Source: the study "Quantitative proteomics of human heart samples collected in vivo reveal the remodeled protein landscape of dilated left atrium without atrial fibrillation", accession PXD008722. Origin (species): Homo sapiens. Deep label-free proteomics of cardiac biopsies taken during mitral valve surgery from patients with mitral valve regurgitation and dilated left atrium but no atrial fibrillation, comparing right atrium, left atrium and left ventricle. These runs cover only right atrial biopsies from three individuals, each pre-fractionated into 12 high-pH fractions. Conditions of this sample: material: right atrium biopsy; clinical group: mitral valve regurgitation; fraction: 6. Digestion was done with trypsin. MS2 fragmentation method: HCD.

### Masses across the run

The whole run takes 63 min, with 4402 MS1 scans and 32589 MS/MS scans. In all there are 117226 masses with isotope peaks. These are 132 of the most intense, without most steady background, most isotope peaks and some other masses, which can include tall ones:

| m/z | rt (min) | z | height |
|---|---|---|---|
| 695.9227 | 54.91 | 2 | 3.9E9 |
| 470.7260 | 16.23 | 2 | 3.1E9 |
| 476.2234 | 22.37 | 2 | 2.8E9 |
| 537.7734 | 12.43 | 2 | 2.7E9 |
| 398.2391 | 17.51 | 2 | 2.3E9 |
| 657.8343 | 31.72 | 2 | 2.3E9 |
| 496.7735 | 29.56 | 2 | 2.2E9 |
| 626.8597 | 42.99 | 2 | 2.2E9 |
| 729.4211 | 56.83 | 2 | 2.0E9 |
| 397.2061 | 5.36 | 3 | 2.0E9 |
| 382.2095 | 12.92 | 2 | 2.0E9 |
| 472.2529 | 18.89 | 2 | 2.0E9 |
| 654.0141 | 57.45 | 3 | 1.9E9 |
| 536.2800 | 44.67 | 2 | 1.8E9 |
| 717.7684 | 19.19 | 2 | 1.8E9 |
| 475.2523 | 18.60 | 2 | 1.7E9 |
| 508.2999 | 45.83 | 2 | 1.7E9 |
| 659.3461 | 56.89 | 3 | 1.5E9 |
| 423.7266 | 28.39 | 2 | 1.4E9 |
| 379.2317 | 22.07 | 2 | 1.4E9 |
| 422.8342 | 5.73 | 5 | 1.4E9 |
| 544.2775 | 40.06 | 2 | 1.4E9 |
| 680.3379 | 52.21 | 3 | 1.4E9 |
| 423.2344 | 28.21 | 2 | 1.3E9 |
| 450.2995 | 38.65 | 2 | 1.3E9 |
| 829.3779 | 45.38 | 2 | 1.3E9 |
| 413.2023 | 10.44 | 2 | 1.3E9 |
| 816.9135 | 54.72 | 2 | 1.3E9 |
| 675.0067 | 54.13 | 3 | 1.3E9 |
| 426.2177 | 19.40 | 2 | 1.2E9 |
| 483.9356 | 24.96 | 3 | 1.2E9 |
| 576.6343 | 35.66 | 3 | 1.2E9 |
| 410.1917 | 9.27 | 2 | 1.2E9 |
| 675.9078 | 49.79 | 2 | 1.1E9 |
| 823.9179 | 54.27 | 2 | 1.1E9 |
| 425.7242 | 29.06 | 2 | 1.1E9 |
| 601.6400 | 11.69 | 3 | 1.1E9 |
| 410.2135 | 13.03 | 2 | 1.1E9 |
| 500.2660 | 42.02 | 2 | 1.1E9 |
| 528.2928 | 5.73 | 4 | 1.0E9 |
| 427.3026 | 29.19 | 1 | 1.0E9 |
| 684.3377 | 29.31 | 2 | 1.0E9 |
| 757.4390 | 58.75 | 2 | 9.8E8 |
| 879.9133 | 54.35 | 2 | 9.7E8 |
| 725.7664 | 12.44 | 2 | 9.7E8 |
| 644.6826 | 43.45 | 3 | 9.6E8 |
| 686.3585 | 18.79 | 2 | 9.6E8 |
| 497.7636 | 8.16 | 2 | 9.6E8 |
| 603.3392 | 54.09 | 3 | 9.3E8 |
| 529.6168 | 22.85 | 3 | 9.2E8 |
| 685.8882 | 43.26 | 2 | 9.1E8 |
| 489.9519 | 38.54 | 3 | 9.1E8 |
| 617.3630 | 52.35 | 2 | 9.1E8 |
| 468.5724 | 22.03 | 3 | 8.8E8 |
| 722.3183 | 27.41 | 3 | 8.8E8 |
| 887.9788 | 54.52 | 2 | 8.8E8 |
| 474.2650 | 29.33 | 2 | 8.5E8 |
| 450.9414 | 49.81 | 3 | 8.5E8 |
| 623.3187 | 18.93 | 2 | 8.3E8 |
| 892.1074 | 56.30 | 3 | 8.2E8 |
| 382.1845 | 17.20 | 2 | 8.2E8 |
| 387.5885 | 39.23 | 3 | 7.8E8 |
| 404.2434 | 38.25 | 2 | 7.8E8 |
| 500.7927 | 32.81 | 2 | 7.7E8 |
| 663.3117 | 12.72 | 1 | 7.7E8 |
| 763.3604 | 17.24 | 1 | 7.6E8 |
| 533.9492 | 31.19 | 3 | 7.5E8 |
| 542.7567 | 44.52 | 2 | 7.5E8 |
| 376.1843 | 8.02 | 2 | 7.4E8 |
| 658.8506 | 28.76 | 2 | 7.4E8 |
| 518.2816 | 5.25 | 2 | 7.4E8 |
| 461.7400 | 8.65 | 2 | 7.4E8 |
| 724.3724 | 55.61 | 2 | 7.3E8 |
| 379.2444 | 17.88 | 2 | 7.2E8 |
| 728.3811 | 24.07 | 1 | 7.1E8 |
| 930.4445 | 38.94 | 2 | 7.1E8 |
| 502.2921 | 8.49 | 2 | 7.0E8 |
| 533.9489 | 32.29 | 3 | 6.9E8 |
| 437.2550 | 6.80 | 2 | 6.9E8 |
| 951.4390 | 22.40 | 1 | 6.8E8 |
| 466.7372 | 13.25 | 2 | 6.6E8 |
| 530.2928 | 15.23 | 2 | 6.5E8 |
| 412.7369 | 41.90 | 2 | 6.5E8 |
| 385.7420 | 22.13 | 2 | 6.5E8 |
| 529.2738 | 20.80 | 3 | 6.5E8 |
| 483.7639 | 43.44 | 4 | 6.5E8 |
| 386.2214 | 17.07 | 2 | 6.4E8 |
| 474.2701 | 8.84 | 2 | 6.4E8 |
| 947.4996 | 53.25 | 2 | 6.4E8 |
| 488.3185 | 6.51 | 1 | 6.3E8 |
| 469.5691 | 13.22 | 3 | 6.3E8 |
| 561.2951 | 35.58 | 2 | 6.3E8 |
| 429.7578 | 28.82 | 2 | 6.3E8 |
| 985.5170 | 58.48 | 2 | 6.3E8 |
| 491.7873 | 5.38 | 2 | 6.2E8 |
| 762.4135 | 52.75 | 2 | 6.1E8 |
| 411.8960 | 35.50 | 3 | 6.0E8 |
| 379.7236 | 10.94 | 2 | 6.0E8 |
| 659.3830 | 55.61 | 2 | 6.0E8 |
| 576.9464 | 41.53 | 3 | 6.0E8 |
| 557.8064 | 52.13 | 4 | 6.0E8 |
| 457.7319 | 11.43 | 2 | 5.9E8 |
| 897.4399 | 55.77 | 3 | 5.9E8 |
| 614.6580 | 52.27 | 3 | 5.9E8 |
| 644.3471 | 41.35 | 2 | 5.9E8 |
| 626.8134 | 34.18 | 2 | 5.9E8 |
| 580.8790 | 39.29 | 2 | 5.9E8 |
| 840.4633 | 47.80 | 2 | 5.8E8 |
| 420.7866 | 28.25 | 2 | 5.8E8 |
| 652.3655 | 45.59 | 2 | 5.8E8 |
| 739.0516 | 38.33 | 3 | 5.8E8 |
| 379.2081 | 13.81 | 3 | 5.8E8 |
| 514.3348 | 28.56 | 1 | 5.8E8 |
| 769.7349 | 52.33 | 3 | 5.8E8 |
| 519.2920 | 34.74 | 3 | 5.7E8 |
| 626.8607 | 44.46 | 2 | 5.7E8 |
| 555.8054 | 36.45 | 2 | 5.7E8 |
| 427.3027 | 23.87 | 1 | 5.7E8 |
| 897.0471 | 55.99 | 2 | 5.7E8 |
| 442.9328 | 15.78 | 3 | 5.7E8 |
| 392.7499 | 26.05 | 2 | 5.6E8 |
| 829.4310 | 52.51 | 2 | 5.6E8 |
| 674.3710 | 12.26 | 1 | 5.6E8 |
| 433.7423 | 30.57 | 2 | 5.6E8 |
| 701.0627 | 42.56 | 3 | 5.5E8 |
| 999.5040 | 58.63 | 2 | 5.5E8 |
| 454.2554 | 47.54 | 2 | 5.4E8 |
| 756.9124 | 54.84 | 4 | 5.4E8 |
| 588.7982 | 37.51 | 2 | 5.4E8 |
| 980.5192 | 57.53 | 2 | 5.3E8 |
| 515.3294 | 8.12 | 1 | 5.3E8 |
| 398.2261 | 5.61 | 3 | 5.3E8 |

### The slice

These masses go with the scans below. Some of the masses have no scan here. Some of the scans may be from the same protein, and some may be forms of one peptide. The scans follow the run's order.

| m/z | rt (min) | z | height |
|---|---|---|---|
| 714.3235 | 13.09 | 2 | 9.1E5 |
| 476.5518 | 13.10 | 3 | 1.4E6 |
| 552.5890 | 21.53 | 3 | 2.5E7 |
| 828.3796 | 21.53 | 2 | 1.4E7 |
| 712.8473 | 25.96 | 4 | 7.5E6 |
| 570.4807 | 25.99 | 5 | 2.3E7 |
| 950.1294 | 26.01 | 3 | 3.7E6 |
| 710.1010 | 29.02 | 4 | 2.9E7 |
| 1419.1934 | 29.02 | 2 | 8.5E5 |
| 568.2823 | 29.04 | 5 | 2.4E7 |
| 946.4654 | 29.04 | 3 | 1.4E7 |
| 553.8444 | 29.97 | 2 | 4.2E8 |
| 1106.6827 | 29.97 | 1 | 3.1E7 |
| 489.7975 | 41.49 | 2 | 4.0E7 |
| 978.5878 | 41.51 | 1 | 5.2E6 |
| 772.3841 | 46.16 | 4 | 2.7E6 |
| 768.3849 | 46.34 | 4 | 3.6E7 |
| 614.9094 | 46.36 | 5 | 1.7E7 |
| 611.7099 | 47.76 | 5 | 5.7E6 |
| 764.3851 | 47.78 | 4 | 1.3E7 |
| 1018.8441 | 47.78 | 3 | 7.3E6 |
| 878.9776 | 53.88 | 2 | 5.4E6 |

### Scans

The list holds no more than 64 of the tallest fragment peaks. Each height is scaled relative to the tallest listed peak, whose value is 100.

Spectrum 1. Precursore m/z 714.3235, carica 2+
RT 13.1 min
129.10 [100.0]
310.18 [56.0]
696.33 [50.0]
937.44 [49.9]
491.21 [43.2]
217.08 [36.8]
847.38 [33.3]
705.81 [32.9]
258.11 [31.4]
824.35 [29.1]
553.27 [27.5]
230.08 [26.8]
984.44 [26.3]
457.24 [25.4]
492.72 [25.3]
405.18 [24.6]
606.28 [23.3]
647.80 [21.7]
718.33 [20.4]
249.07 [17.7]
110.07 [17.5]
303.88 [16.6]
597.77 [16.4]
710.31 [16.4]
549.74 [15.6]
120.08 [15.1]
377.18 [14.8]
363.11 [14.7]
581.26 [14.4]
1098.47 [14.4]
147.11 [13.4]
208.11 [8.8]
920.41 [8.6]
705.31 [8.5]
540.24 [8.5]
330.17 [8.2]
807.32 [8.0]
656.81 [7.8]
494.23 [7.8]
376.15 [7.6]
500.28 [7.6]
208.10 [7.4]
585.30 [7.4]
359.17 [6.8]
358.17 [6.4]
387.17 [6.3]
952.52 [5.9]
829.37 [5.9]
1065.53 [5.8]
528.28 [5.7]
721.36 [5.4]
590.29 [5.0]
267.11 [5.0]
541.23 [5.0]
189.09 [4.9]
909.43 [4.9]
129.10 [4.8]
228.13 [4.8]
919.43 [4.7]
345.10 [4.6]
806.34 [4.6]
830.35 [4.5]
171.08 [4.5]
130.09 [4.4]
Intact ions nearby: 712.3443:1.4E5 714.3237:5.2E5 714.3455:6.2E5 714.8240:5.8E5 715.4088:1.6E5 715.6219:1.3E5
Ion assignments:
m/z 110.07: H immonium
m/z 189.09: a2
m/z 217.08: b2
m/z 228.13: int LN
m/z 230.08: int GGD
m/z 249.07: y2
m/z 267.11: int HE
m/z 330.17: b3
m/z 345.10: y4-18
m/z 358.17: int KGGD
m/z 363.11: y4
m/z 491.21: y5
m/z 492.72: y9(2+)
m/z 494.23: int LNHE
m/z 541.23: y10-17(2+)
m/z 549.74: y10(2+)
m/z 553.27: b10-17(2+)
m/z 581.26: b5
m/z 590.29: b11(2+)
m/z 597.77: y11-17(2+)
m/z 606.28: y11(2+)
m/z 647.80: b12(2+)
m/z 705.31: p-18(2+)
m/z 705.81: p-17(2+)
m/z 710.31: b6
m/z 718.33: y7
m/z 806.34: b7-18
m/z 807.32: b7-17
m/z 824.35: b7
m/z 829.37: y8-18
m/z 830.35: y8-17
m/z 847.38: y8
m/z 909.43: a8
m/z 919.43: b8-18
m/z 920.41: b8-17
m/z 937.44: b8
m/z 984.44: y9
m/z 1065.53: b9
m/z 1098.47: y10
Suggested sequence: TDLNHENLKGGDD [firm, 99%]
From: Creatine kinase M-type (CKM, P06732)

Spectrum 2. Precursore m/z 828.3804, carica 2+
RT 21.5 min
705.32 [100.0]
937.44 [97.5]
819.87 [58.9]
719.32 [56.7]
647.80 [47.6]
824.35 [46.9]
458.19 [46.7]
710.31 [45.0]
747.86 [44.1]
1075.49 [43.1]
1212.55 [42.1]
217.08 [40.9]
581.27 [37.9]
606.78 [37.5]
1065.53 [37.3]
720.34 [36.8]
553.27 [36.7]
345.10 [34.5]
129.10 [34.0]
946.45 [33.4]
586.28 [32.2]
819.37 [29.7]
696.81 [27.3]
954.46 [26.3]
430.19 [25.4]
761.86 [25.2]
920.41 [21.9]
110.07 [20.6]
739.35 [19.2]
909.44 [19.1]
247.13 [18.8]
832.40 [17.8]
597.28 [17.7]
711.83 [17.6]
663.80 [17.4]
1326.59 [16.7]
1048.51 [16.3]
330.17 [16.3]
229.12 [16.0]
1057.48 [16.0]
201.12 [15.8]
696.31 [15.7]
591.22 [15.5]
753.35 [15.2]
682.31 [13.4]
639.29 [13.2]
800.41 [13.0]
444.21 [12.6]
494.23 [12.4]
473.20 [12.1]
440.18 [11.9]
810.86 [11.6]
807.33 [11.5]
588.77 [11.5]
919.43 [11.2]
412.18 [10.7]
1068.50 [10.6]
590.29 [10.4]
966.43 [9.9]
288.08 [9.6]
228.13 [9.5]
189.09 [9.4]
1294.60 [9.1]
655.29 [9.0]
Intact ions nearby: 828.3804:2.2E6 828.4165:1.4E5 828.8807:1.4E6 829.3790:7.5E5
Compared with scan 1, the neutral mass is about 228.11 Da heavier. Recurring here: scan 1's b3, b5, b6, b7, b8, b9, b11(2+) and b12(2+). Shifted by that mass: that scan's y4 to 591.22 (y6 here), y5 to 719.32 (y7 here), y7 to 946.45 (y9 here), y8 to 1075.49 (y10 here), y9 to 1212.55 (y11 here).
Ion assignments:
m/z 110.07: H immonium
m/z 189.09: a2
m/z 217.08: b2
m/z 228.13: int LN
m/z 229.12: y2-18
m/z 247.13: y2
m/z 288.08: int GDD
m/z 330.17: b3
m/z 345.10: int GGDD
m/z 444.21: b4
m/z 494.23: int LNHE
m/z 553.27: b10-17(2+)
m/z 581.27: b5
m/z 590.29: b11(2+)
m/z 591.22: y6
m/z 606.78: y11(2+)
m/z 639.29: b12-17(2+)
m/z 647.80: b12(2+)
m/z 655.29: y12-17(2+)
m/z 663.80: y12(2+)
m/z 682.31: a6
m/z 696.31: b13-18(2+)
m/z 696.81: b13-17(2+)
m/z 705.32: b13(2+)
m/z 710.31: b6
m/z 711.83: y13-17(2+)
m/z 719.32: y7
m/z 720.34: y13(2+)
m/z 753.35: b14-17(2+)
m/z 761.86: b14(2+)
m/z 807.33: b7-17
m/z 819.37: p-18(2+)
m/z 819.87: p-17(2+)
m/z 824.35: b7
m/z 832.40: y8
m/z 909.44: a8
m/z 919.43: b8-18
m/z 920.41: b8-17
m/z 937.44: b8
m/z 946.45: y9
m/z 1048.51: b9-17
m/z 1057.48: y10-18
m/z 1065.53: b9
m/z 1075.49: y10
m/z 1212.55: y11
m/z 1294.60: b12
m/z 1326.59: y12
Suggested sequence: TDLNHENLKGGDDLD [firm, 99%]
From: Creatine kinase M-type (CKM, P06732)

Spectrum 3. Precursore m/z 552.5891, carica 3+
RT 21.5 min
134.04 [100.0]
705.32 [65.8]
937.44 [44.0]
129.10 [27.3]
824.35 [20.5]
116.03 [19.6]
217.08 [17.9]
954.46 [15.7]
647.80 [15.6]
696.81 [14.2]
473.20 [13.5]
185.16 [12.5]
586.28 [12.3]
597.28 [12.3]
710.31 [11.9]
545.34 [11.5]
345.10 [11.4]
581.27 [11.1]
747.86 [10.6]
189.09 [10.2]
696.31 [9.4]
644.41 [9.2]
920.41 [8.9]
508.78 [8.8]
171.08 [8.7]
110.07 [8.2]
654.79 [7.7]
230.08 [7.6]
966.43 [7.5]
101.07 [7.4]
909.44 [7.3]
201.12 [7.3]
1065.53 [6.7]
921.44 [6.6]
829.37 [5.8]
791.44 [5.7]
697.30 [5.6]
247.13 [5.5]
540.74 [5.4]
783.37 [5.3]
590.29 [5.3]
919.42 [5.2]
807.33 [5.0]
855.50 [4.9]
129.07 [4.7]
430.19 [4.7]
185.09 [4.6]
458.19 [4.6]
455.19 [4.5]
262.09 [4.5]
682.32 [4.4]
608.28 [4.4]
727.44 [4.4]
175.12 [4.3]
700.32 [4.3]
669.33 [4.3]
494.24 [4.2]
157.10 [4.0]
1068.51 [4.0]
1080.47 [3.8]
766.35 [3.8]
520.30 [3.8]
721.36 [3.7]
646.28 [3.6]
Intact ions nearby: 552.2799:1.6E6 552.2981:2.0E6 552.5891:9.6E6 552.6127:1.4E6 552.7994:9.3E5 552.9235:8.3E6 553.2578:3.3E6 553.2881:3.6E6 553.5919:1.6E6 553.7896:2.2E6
Same neutral mass as scan 2, at another charge and at about the same time. Shared peaks include scan 2's b6, b7, b8, b9, b11(2+), b12(2+), b13(2+) and y2.
Ion assignments:
m/z 110.07: H immonium
m/z 116.03: y1-18
m/z 134.04: y1
m/z 189.09: a2
m/z 217.08: b2
m/z 230.08: int GGD
m/z 247.13: y2
m/z 345.10: int GGDD
m/z 494.24: int LNHE
m/z 581.27: b5
m/z 590.29: b11(2+)
m/z 647.80: b12(2+)
m/z 654.79: y12-18(2+)
m/z 682.32: a6
m/z 696.31: b13-18(2+)
m/z 696.81: b13-17(2+)
m/z 705.32: b13(2+)
m/z 710.31: b6
m/z 807.33: b7-17
m/z 824.35: b7
m/z 909.44: a8
m/z 919.42: b8-18
m/z 920.41: b8-17
m/z 937.44: b8
m/z 1065.53: b9
Suggested sequence: TDLNHENLKGGDDLD [firm, 99%]
From: Creatine kinase M-type (CKM, P06732)

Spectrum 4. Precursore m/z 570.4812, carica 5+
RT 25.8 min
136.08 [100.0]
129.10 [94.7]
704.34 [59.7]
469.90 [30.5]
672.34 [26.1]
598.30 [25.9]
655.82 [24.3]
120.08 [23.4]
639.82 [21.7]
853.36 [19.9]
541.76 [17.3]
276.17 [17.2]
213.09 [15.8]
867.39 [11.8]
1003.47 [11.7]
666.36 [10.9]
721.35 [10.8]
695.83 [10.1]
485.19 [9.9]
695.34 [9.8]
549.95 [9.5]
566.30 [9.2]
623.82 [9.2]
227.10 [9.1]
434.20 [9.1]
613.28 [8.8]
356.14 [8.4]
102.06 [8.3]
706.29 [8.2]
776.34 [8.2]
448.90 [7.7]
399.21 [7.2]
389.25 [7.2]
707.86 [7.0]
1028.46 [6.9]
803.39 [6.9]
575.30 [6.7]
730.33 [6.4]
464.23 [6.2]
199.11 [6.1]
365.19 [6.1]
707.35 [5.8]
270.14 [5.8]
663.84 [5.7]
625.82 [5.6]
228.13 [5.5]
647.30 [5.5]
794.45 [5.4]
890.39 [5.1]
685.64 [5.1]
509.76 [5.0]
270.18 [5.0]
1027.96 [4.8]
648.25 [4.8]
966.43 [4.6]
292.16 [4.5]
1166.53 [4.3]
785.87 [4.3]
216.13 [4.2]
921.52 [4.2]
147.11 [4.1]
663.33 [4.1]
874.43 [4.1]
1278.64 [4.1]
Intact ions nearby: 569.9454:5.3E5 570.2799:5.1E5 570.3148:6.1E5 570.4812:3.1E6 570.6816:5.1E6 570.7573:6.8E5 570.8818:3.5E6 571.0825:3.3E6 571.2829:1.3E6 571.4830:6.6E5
Ion assignments:
m/z 102.06: E immonium
m/z 120.08: F immonium
m/z 129.10: y1-18
m/z 136.08: Y immonium
m/z 147.11: y1
m/z 199.11: int PE-28
m/z 213.09: int PD
m/z 216.13: int SK
m/z 227.10: int PE
m/z 228.13: int LN
m/z 276.17: b2
m/z 292.16: int YK
m/z 356.14: int PEE
m/z 365.19: y3
m/z 389.25: b3
m/z 399.21: y10(3+)
m/z 434.20: y7(2+)
m/z 469.90: y12(3+)
m/z 485.19: int PEEE
m/z 509.76: y9-64(2+)
m/z 541.76: y9(2+)
m/z 566.30: y10-64(2+)
m/z 575.30: b9(2+)
m/z 598.30: y10(2+)
m/z 623.82: y11-64(2+)
m/z 639.82: b10(2+)
m/z 647.30: y11-17(2+)
m/z 648.25: int PEEEY
m/z 655.82: y11(2+)
m/z 666.36: b5
m/z 672.34: y12-64(2+)
m/z 685.64: y17(3+)
m/z 695.34: y12-18(2+)
m/z 695.83: y12-17(2+)
m/z 704.34: y12(2+)
m/z 721.35: b11(2+)
m/z 730.33: y6
m/z 785.87: y13(2+)
m/z 794.45: b6
m/z 803.39: y7-64
m/z 867.39: y7
m/z 1027.96: y17(2+)
m/z 1028.46: y17(2+) M+1
m/z 1278.64: b10
Suggested sequence: FKLNYKPEEEYPDLSKHNNHM[+15.9949]AK [firm, 99%]
From: Creatine kinase M-type (CKM, P06732)

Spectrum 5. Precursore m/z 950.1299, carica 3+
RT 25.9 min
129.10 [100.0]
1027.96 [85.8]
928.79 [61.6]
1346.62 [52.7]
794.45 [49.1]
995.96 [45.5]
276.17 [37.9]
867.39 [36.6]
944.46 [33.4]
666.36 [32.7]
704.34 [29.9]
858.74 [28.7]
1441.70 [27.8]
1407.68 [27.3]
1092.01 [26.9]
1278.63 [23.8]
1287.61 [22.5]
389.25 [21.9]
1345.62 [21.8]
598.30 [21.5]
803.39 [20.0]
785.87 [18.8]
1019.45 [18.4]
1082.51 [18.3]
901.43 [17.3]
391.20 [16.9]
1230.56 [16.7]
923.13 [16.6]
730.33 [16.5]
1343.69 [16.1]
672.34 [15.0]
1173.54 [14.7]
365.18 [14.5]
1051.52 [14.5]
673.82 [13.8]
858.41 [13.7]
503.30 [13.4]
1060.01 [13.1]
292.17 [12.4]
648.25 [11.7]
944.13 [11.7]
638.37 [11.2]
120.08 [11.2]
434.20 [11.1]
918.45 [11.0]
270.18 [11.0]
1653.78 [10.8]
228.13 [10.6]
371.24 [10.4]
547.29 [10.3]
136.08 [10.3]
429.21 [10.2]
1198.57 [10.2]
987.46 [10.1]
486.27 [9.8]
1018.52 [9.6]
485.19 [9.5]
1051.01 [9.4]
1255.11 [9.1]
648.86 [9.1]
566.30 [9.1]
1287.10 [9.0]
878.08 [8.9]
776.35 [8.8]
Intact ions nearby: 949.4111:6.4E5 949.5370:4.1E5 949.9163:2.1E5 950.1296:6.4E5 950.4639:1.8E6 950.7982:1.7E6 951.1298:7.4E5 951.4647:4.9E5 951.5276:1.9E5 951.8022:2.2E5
The same neutral mass as scan 4, at another charge and at about the same time. Shared peaks include that scan's y3, y6, y7, y7(2+), y10(2+), y12(2+), y13(2+) and y17(2+).
Ion assignments:
m/z 120.08: F immonium
m/z 129.10: y1-18
m/z 136.08: Y immonium
m/z 228.13: int LN
m/z 276.17: b2
m/z 292.17: int YK
m/z 365.18: y3
m/z 371.24: b3-18
m/z 389.25: b3
m/z 391.20: int LNY
m/z 434.20: y7(2+)
m/z 485.19: int PEEE
m/z 486.27: b4-17
m/z 503.30: b4
m/z 566.30: y10-64(2+)
m/z 598.30: y10(2+)
m/z 638.37: a5
m/z 648.25: int PEEEY
m/z 666.36: b5
m/z 672.34: y12-64(2+)
m/z 704.34: y12(2+)
m/z 730.33: y6
m/z 785.87: y13(2+)
m/z 794.45: b6
m/z 803.39: y7-64
m/z 858.41: y21(3+)
m/z 858.74: y21(3+) M+1
m/z 867.39: y7
m/z 918.45: b15-18(2+)
m/z 928.79: p-64(3+)
m/z 944.13: p-18(3+)
m/z 944.46: p-17(3+)
m/z 995.96: y17-64(2+)
m/z 1018.52: y9-64
m/z 1019.45: y17-17(2+)
m/z 1027.96: y17(2+)
m/z 1051.01: b17-18(2+)
m/z 1051.52: b17-17(2+)
m/z 1060.01: y18-64(2+)
m/z 1082.51: y9
m/z 1092.01: y18(2+)
m/z 1173.54: y19(2+)
m/z 1198.57: y20-64(2+)
m/z 1230.56: y20(2+)
m/z 1255.11: y21-64(2+)
m/z 1278.63: b10
m/z 1287.10: y21(2+)
m/z 1287.61: y21(2+) M+1
m/z 1343.69: y12-64
m/z 1407.68: y12
m/z 1441.70: b11
m/z 1653.78: b13
Suggested sequence: FKLNYKPEEEYPDLSKHNNHM[+15.9949]AK [firm, 99%]
From: Creatine kinase M-type (CKM, P06732)

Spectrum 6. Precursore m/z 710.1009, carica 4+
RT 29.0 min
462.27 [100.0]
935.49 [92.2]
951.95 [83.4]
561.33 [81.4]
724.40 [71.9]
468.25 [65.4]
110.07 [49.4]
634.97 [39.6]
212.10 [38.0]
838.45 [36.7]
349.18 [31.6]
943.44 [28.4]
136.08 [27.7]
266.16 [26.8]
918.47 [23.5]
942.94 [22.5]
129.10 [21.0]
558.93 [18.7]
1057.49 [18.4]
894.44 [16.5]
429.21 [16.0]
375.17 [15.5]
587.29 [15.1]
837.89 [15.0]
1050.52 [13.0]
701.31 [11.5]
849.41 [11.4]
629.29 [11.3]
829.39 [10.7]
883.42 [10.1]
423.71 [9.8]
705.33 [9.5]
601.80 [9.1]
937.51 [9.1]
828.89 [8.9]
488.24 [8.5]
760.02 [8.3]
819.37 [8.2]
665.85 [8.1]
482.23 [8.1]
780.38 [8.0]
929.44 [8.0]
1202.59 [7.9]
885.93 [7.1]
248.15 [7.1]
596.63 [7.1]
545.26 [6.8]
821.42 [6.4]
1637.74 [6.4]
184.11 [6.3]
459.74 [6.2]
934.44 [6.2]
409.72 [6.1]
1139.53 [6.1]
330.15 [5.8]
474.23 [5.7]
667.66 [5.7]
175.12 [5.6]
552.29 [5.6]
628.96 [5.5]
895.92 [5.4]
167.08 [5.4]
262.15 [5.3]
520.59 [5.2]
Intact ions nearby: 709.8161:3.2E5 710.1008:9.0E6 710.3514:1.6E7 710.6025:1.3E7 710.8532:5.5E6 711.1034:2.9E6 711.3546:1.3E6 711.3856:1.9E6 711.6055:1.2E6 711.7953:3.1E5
Ion assignments:
m/z 110.07: H immonium
m/z 136.08: Y immonium
m/z 175.12: y1
m/z 184.11: b3(2+)
m/z 212.10: int PN
m/z 248.15: b2-18
m/z 262.15: y2
m/z 266.16: b2
m/z 349.18: y3
m/z 375.17: int PNY
m/z 423.71: b7(2+)
m/z 459.74: y8-17(2+)
m/z 462.27: y4
m/z 468.25: y8(2+)
m/z 474.23: int PNYV
m/z 482.23: b4
m/z 488.24: b8(2+)
m/z 520.59: b14(3+)
m/z 545.26: b9(2+)
m/z 558.93: b15(3+)
m/z 561.33: y5
m/z 596.63: b16(3+)
m/z 601.80: b10(2+)
m/z 634.97: b17(3+)
m/z 665.85: b11(2+)
m/z 705.33: b19(3+)
m/z 724.40: y6
m/z 780.38: b14(2+)
m/z 821.42: y7-17
m/z 828.89: b15-18(2+)
m/z 829.39: b7-17
m/z 837.89: b15(2+)
m/z 885.93: b16-17(2+)
m/z 894.44: b16(2+)
m/z 918.47: y8-17
m/z 935.49: y8
m/z 942.94: b17-18(2+)
m/z 943.44: b17-17(2+)
m/z 951.95: b17(2+)
m/z 1050.52: y9
m/z 1057.49: b19(2+)
m/z 1202.59: b10
Suggested sequence: HKTDLNHENLKGGDDLDPNYVLSSR [firm, 99%]
From: Creatine kinase M-type (CKM, P06732)

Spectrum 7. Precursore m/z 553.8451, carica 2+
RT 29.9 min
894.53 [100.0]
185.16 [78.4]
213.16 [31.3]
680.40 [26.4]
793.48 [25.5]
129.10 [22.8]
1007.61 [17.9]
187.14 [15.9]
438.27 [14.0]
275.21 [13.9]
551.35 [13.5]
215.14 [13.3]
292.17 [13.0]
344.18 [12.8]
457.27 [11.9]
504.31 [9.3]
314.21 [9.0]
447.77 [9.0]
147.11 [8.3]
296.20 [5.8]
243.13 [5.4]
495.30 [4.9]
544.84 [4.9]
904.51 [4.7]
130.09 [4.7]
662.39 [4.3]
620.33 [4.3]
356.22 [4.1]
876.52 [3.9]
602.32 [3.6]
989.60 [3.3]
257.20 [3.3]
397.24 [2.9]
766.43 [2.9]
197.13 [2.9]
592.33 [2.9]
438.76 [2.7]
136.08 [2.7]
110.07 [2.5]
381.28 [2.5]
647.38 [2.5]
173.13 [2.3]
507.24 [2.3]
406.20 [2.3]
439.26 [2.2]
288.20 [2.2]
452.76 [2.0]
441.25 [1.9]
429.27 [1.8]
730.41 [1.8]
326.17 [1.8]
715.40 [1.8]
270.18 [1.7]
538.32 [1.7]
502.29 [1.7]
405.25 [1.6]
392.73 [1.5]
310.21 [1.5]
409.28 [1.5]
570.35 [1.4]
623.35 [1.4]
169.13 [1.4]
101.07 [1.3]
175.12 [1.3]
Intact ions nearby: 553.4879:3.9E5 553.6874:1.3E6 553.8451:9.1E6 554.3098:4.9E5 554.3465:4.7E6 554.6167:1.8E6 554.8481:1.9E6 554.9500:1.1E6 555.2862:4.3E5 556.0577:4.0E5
Ion assignments:
m/z 129.10: y1-18
m/z 130.09: y1-17
m/z 136.08: Y immonium
m/z 147.11: y1
m/z 185.16: a2
m/z 187.14: int LT-28
m/z 197.13: int LT-18
m/z 213.16: b2
m/z 215.14: int LT
m/z 243.13: int LE
m/z 257.20: y2-18
m/z 275.21: y2
m/z 292.17: int YK
m/z 296.20: b3-18
m/z 314.21: b3
m/z 326.17: int TLE-18
m/z 344.18: int TLE
m/z 356.22: int LEL
m/z 397.24: y6(2+)
m/z 405.25: int LYK
m/z 406.20: int ELY
m/z 409.28: b4-18
m/z 438.27: y3
m/z 438.76: y7-18(2+)
m/z 439.26: y7-17(2+)
m/z 447.77: y7(2+)
m/z 457.27: int LTLE
m/z 495.30: y8-18(2+)
m/z 504.31: y8(2+)
m/z 538.32: b5-18
m/z 544.84: p-18(2+)
m/z 551.35: y4
m/z 662.39: y5-18
m/z 680.40: y5
m/z 793.48: y6
m/z 876.52: y7-18
m/z 894.53: y7
m/z 989.60: y8-18
m/z 1007.61: y8
Suggested sequence: VLTLELYKK [firm, 99%]
From: Creatine kinase M-type (CKM, P06732)

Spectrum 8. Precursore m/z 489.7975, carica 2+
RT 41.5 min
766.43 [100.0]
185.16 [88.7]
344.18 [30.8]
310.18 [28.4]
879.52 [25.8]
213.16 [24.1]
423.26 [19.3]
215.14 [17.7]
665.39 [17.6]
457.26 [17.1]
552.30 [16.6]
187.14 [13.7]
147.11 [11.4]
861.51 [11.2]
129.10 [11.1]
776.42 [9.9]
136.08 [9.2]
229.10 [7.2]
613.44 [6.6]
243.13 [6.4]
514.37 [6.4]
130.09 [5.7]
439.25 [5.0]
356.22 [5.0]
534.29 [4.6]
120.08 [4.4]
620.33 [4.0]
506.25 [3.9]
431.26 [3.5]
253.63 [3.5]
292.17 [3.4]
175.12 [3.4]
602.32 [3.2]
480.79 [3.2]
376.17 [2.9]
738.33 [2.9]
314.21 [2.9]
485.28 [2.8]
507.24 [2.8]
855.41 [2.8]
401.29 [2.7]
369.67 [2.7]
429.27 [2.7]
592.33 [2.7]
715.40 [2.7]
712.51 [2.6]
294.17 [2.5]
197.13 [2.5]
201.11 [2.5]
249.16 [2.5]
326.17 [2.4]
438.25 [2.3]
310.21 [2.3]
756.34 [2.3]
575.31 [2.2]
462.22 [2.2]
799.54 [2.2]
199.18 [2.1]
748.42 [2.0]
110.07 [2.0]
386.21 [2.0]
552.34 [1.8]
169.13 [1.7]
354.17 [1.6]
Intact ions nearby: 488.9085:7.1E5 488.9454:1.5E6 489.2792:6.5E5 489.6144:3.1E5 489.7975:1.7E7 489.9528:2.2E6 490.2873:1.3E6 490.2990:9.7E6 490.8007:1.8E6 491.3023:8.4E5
Relative to scan 7, the neutral mass is about 128.10 Da lighter. The peaks in common include that scan's b2, b3 and y1. Shifted by that mass: that scan's y3 to 310.18 (y2 here), y4 to 423.26 (y3 here), y5 to 552.30 (y4 here), y6 to 665.39 (y5 here), y7 to 766.43 (y6 here).
Ion assignments:
m/z 129.10: y1-18
m/z 130.09: y1-17
m/z 136.08: Y immonium
m/z 147.11: y1
m/z 185.16: a2
m/z 187.14: int LT-28
m/z 197.13: int LT-18
m/z 213.16: b2
m/z 215.14: int LT
m/z 243.13: int LE
m/z 292.17: y2-18
m/z 310.18: y2
m/z 314.21: b3
m/z 326.17: int TLE-18
m/z 344.18: int TLE
m/z 356.22: int LEL
m/z 423.26: y3
m/z 431.26: y7-18(2+)
m/z 457.26: int LTLE
m/z 480.79: p-18(2+)
m/z 534.29: y4-18
m/z 552.30: y4
m/z 665.39: y5
m/z 748.42: y6-18
m/z 766.43: y6
m/z 861.51: y7-18
m/z 879.52: y7
Suggested sequence: VLTLELYK [firm, 99%]
From: Creatine kinase M-type (CKM, P06732)
Probable co-eluting peptide: RHPDYSVVLLLR/3 at m/z 489.95, with y1 175.12, b2 294.17, y3 401.29, b4 506.25, y4 514.37, y5 613.44, y6 712.51, b6 756.34, y7 799.54, b7 855.41

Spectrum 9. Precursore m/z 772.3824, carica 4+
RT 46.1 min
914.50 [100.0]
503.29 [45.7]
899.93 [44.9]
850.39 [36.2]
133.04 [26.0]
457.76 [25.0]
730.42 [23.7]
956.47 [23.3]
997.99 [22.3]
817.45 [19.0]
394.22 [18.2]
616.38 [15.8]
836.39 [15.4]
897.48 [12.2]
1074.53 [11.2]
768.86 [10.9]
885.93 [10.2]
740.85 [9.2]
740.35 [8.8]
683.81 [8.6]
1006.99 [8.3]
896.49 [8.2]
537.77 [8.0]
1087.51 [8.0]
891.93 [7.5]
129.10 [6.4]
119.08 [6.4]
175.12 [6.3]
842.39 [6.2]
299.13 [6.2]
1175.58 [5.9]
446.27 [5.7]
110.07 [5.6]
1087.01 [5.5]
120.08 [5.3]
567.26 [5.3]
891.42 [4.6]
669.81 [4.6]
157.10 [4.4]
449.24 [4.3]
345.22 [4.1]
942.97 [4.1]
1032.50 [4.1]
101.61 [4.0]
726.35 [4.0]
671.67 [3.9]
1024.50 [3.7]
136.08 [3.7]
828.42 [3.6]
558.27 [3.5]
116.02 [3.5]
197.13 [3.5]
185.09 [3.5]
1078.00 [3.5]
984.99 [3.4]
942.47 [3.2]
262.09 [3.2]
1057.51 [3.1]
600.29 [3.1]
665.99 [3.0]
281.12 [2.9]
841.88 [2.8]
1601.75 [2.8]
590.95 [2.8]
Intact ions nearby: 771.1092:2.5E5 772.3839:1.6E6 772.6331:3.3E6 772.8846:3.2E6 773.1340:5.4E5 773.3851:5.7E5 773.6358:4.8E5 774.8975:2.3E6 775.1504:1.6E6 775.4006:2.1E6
Ion assignments:
m/z 110.07: H immonium
m/z 120.08: b3-18(2+)
m/z 133.04: C(cam) immonium
m/z 136.08: Y immonium
m/z 157.10: int PS-28
m/z 175.12: y1
m/z 185.09: int PS
m/z 262.09: int TC[+57.0215]
m/z 281.12: int PSN-18
m/z 299.13: int PSN
m/z 345.22: y3
m/z 394.22: b4
m/z 446.27: y4
m/z 449.24: y9-17(2+)
m/z 457.76: y9(2+)
m/z 503.29: y5
m/z 537.77: y10(2+)
m/z 567.26: b14(3+)
m/z 600.29: b15(3+)
m/z 616.38: y6
m/z 671.67: b17(3+)
m/z 683.81: b11(2+)
m/z 730.42: y7
m/z 740.35: b12(2+)
m/z 740.85: b12(2+) M+1
m/z 768.86: b13(2+)
m/z 817.45: y8
m/z 841.88: b14-17(2+)
m/z 850.39: b14(2+)
m/z 891.42: b15-17(2+)
m/z 896.49: y9-18
m/z 897.48: y9-17
m/z 899.93: b15(2+)
m/z 914.50: y9
m/z 956.47: b16(2+)
m/z 997.99: b17-18(2+)
m/z 1006.99: b17(2+)
m/z 1057.51: y10-17
m/z 1074.53: y10
m/z 1078.00: b18-18(2+)
m/z 1087.01: b18(2+)
m/z 1087.51: b18(2+) M+1
m/z 1175.58: y11
Suggested sequence: KAGHPFMW[+31.9898]NQHLGYVLTC[+57.0215]PSNLGTGLR [fair, 75%]; or KAGHPFM[+31.9898]WNQHLGYVLTC[+57.0215]PSNLGTGLR [speculative, 10%]
Localization is not certain.
From: Creatine kinase M-type (CKM, P06732)

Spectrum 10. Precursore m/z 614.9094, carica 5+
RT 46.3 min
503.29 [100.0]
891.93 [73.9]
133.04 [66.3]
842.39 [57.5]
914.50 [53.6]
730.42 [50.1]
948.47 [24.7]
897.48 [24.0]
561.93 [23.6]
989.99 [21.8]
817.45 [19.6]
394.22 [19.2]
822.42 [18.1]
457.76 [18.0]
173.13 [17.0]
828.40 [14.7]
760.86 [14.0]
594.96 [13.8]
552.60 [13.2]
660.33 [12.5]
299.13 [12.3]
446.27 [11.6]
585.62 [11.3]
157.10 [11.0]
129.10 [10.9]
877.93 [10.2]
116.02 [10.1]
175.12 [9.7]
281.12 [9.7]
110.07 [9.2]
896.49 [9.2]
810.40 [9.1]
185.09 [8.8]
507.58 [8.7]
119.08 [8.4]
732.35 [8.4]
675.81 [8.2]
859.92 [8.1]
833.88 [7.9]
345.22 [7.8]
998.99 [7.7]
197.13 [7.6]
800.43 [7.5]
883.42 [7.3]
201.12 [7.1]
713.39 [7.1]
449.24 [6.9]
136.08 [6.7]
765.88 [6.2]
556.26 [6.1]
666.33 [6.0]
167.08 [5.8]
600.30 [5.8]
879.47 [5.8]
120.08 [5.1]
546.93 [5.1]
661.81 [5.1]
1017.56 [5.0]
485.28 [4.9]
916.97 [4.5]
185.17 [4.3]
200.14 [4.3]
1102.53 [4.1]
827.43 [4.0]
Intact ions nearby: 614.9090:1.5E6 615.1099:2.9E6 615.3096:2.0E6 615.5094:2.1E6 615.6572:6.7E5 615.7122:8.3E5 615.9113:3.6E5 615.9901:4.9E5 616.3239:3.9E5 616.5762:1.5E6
Ion assignments:
m/z 110.07: H immonium
m/z 120.08: b3-18(2+)
m/z 133.04: C(cam) immonium
m/z 136.08: Y immonium
m/z 157.10: int PS-28
m/z 167.08: int PS-18
m/z 175.12: y1
m/z 185.09: int PS
m/z 200.14: b2
m/z 281.12: int PSN-18
m/z 299.13: int PSN
m/z 345.22: y3
m/z 394.22: b4
m/z 446.27: y4
m/z 449.24: y9-17(2+)
m/z 457.76: y9(2+)
m/z 485.28: y5-18
m/z 503.29: y5
m/z 507.58: b13(3+)
m/z 561.93: b14(3+)
m/z 594.96: b15(3+)
m/z 666.33: b17(3+)
m/z 675.81: b11(2+)
m/z 713.39: y7-17
m/z 730.42: y7
m/z 732.35: b12(2+)
m/z 760.86: b13(2+)
m/z 800.43: y8-17
m/z 817.45: y8
m/z 833.88: b14-17(2+)
m/z 842.39: b14(2+)
m/z 883.42: b15-17(2+)
m/z 891.93: b15(2+)
m/z 896.49: y9-18
m/z 897.48: y9-17
m/z 914.50: y9
m/z 948.47: b16(2+)
m/z 989.99: b17-18(2+)
m/z 998.99: b17(2+)
Suggested sequence: KAGHPFM[+15.9949]WNQHLGYVLTC[+57.0215]PSNLGTGLR [firm, 99%]
From: Creatine kinase M-type (CKM, P06732)

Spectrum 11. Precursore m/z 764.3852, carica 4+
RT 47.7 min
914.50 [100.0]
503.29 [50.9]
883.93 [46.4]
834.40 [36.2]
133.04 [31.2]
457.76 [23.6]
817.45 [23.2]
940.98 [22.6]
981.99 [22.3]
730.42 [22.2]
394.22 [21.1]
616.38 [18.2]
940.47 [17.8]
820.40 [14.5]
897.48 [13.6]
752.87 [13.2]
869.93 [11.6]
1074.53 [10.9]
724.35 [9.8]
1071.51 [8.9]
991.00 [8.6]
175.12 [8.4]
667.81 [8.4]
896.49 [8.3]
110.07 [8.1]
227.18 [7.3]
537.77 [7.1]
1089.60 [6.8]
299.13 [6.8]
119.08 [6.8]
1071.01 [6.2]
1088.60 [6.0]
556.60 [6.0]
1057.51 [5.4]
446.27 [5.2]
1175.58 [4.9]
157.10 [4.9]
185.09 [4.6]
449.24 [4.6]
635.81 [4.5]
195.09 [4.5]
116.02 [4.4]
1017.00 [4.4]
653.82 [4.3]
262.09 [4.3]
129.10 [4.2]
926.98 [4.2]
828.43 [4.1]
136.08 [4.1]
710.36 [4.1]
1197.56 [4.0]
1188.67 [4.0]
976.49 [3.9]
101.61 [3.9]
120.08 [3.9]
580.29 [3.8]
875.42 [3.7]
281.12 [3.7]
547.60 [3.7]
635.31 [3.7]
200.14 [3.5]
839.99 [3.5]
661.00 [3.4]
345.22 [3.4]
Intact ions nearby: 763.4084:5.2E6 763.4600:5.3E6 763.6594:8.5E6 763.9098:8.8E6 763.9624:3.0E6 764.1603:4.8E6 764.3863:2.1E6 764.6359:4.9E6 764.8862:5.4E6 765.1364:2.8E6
Relative to scan 10, this peptide measures about 16.00 Da lighter. The peaks in common include scan 10's y1, y3, y4, y5, y7, y8, y9 and y9(2+). Shifted by that mass, divided by the ion's charge: scan 10's b11(2+) to 667.81, b12(2+) to 724.35, b13(2+) to 752.87, b14(2+) to 834.40, b14(3+) to 556.60.
Ion assignments:
m/z 110.07: H immonium
m/z 120.08: b3-18(2+)
m/z 133.04: C(cam) immonium
m/z 136.08: Y immonium
m/z 157.10: int PS-28
m/z 175.12: y1
m/z 185.09: int PS
m/z 195.09: int GH
m/z 200.14: b2
m/z 262.09: int TC[+57.0215]
m/z 281.12: int PSN-18
m/z 299.13: int PSN
m/z 345.22: y3
m/z 394.22: b4
m/z 446.27: y4
m/z 449.24: y9-17(2+)
m/z 457.76: y9(2+)
m/z 503.29: y5
m/z 537.77: y10(2+)
m/z 556.60: b14(3+)
m/z 616.38: y6
m/z 661.00: b17(3+)
m/z 667.81: b11(2+)
m/z 724.35: b12(2+)
m/z 730.42: y7
m/z 752.87: b13(2+)
m/z 817.45: y8
m/z 834.40: b14(2+)
m/z 875.42: b15-17(2+)
m/z 883.93: b15(2+)
m/z 896.49: y9-18
m/z 897.48: y9-17
m/z 914.50: y9
m/z 940.47: b16(2+)
m/z 940.98: b16(2+) M+1
m/z 981.99: b17-18(2+)
m/z 991.00: b17(2+)
m/z 1057.51: y10-17
m/z 1071.01: b18(2+)
m/z 1071.51: b18(2+) M+1
m/z 1074.53: y10
m/z 1175.58: y11
m/z 1197.56: b10
Suggested sequence: KAGHPFMWNQHLGYVLTC[+57.0215]PSNLGTGLR [firm, 99%]
From: Creatine kinase M-type (CKM, P06732)

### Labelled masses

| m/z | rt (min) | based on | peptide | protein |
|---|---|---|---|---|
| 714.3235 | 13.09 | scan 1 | TDLNHENLKGGDD | CKM |
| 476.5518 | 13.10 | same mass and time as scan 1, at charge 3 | TDLNHENLKGGDD | CKM |
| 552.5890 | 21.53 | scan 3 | TDLNHENLKGGDDLD | CKM |
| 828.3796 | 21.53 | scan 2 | TDLNHENLKGGDDLD | CKM |
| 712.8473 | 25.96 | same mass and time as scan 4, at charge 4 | FKLNYKPEEEYPDLSKHNNHM[+15.9949]AK | CKM |
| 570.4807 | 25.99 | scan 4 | FKLNYKPEEEYPDLSKHNNHM[+15.9949]AK | CKM |
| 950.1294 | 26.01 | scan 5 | FKLNYKPEEEYPDLSKHNNHM[+15.9949]AK | CKM |
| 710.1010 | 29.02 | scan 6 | HKTDLNHENLKGGDDLDPNYVLSSR | CKM |
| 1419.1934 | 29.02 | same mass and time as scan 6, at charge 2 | HKTDLNHENLKGGDDLDPNYVLSSR | CKM |
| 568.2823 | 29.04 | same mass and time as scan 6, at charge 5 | HKTDLNHENLKGGDDLDPNYVLSSR | CKM |
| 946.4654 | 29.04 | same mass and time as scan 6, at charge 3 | HKTDLNHENLKGGDDLDPNYVLSSR | CKM |
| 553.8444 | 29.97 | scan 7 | VLTLELYKK | CKM |
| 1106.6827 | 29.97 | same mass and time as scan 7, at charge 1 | VLTLELYKK | CKM |
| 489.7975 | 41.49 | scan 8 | VLTLELYK | CKM |
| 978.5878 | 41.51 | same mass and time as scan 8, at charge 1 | VLTLELYK | CKM |
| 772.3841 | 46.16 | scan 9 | KAGHPFMW[+31.9898]NQHLGYVLTC[+57.0215]PSNLGTGLR (site uncertain) | CKM |
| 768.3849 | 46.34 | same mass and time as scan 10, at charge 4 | KAGHPFM[+15.9949]WNQHLGYVLTC[+57.0215]PSNLGTGLR | CKM |
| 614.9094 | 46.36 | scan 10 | KAGHPFM[+15.9949]WNQHLGYVLTC[+57.0215]PSNLGTGLR | CKM |
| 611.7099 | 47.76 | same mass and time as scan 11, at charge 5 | KAGHPFMWNQHLGYVLTC[+57.0215]PSNLGTGLR | CKM |
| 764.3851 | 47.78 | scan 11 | KAGHPFMWNQHLGYVLTC[+57.0215]PSNLGTGLR | CKM |
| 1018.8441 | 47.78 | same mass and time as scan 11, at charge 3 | KAGHPFMWNQHLGYVLTC[+57.0215]PSNLGTGLR | CKM |
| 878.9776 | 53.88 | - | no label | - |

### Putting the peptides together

- Scans 1, 2, 3, 4, 5, 6, 7, 8, 9, 10 and 11: 7 peptides of Creatine kinase M-type (CKM, P06732). These scans cover residues 10-41, 106-130 and 266-292 of its 381 residues.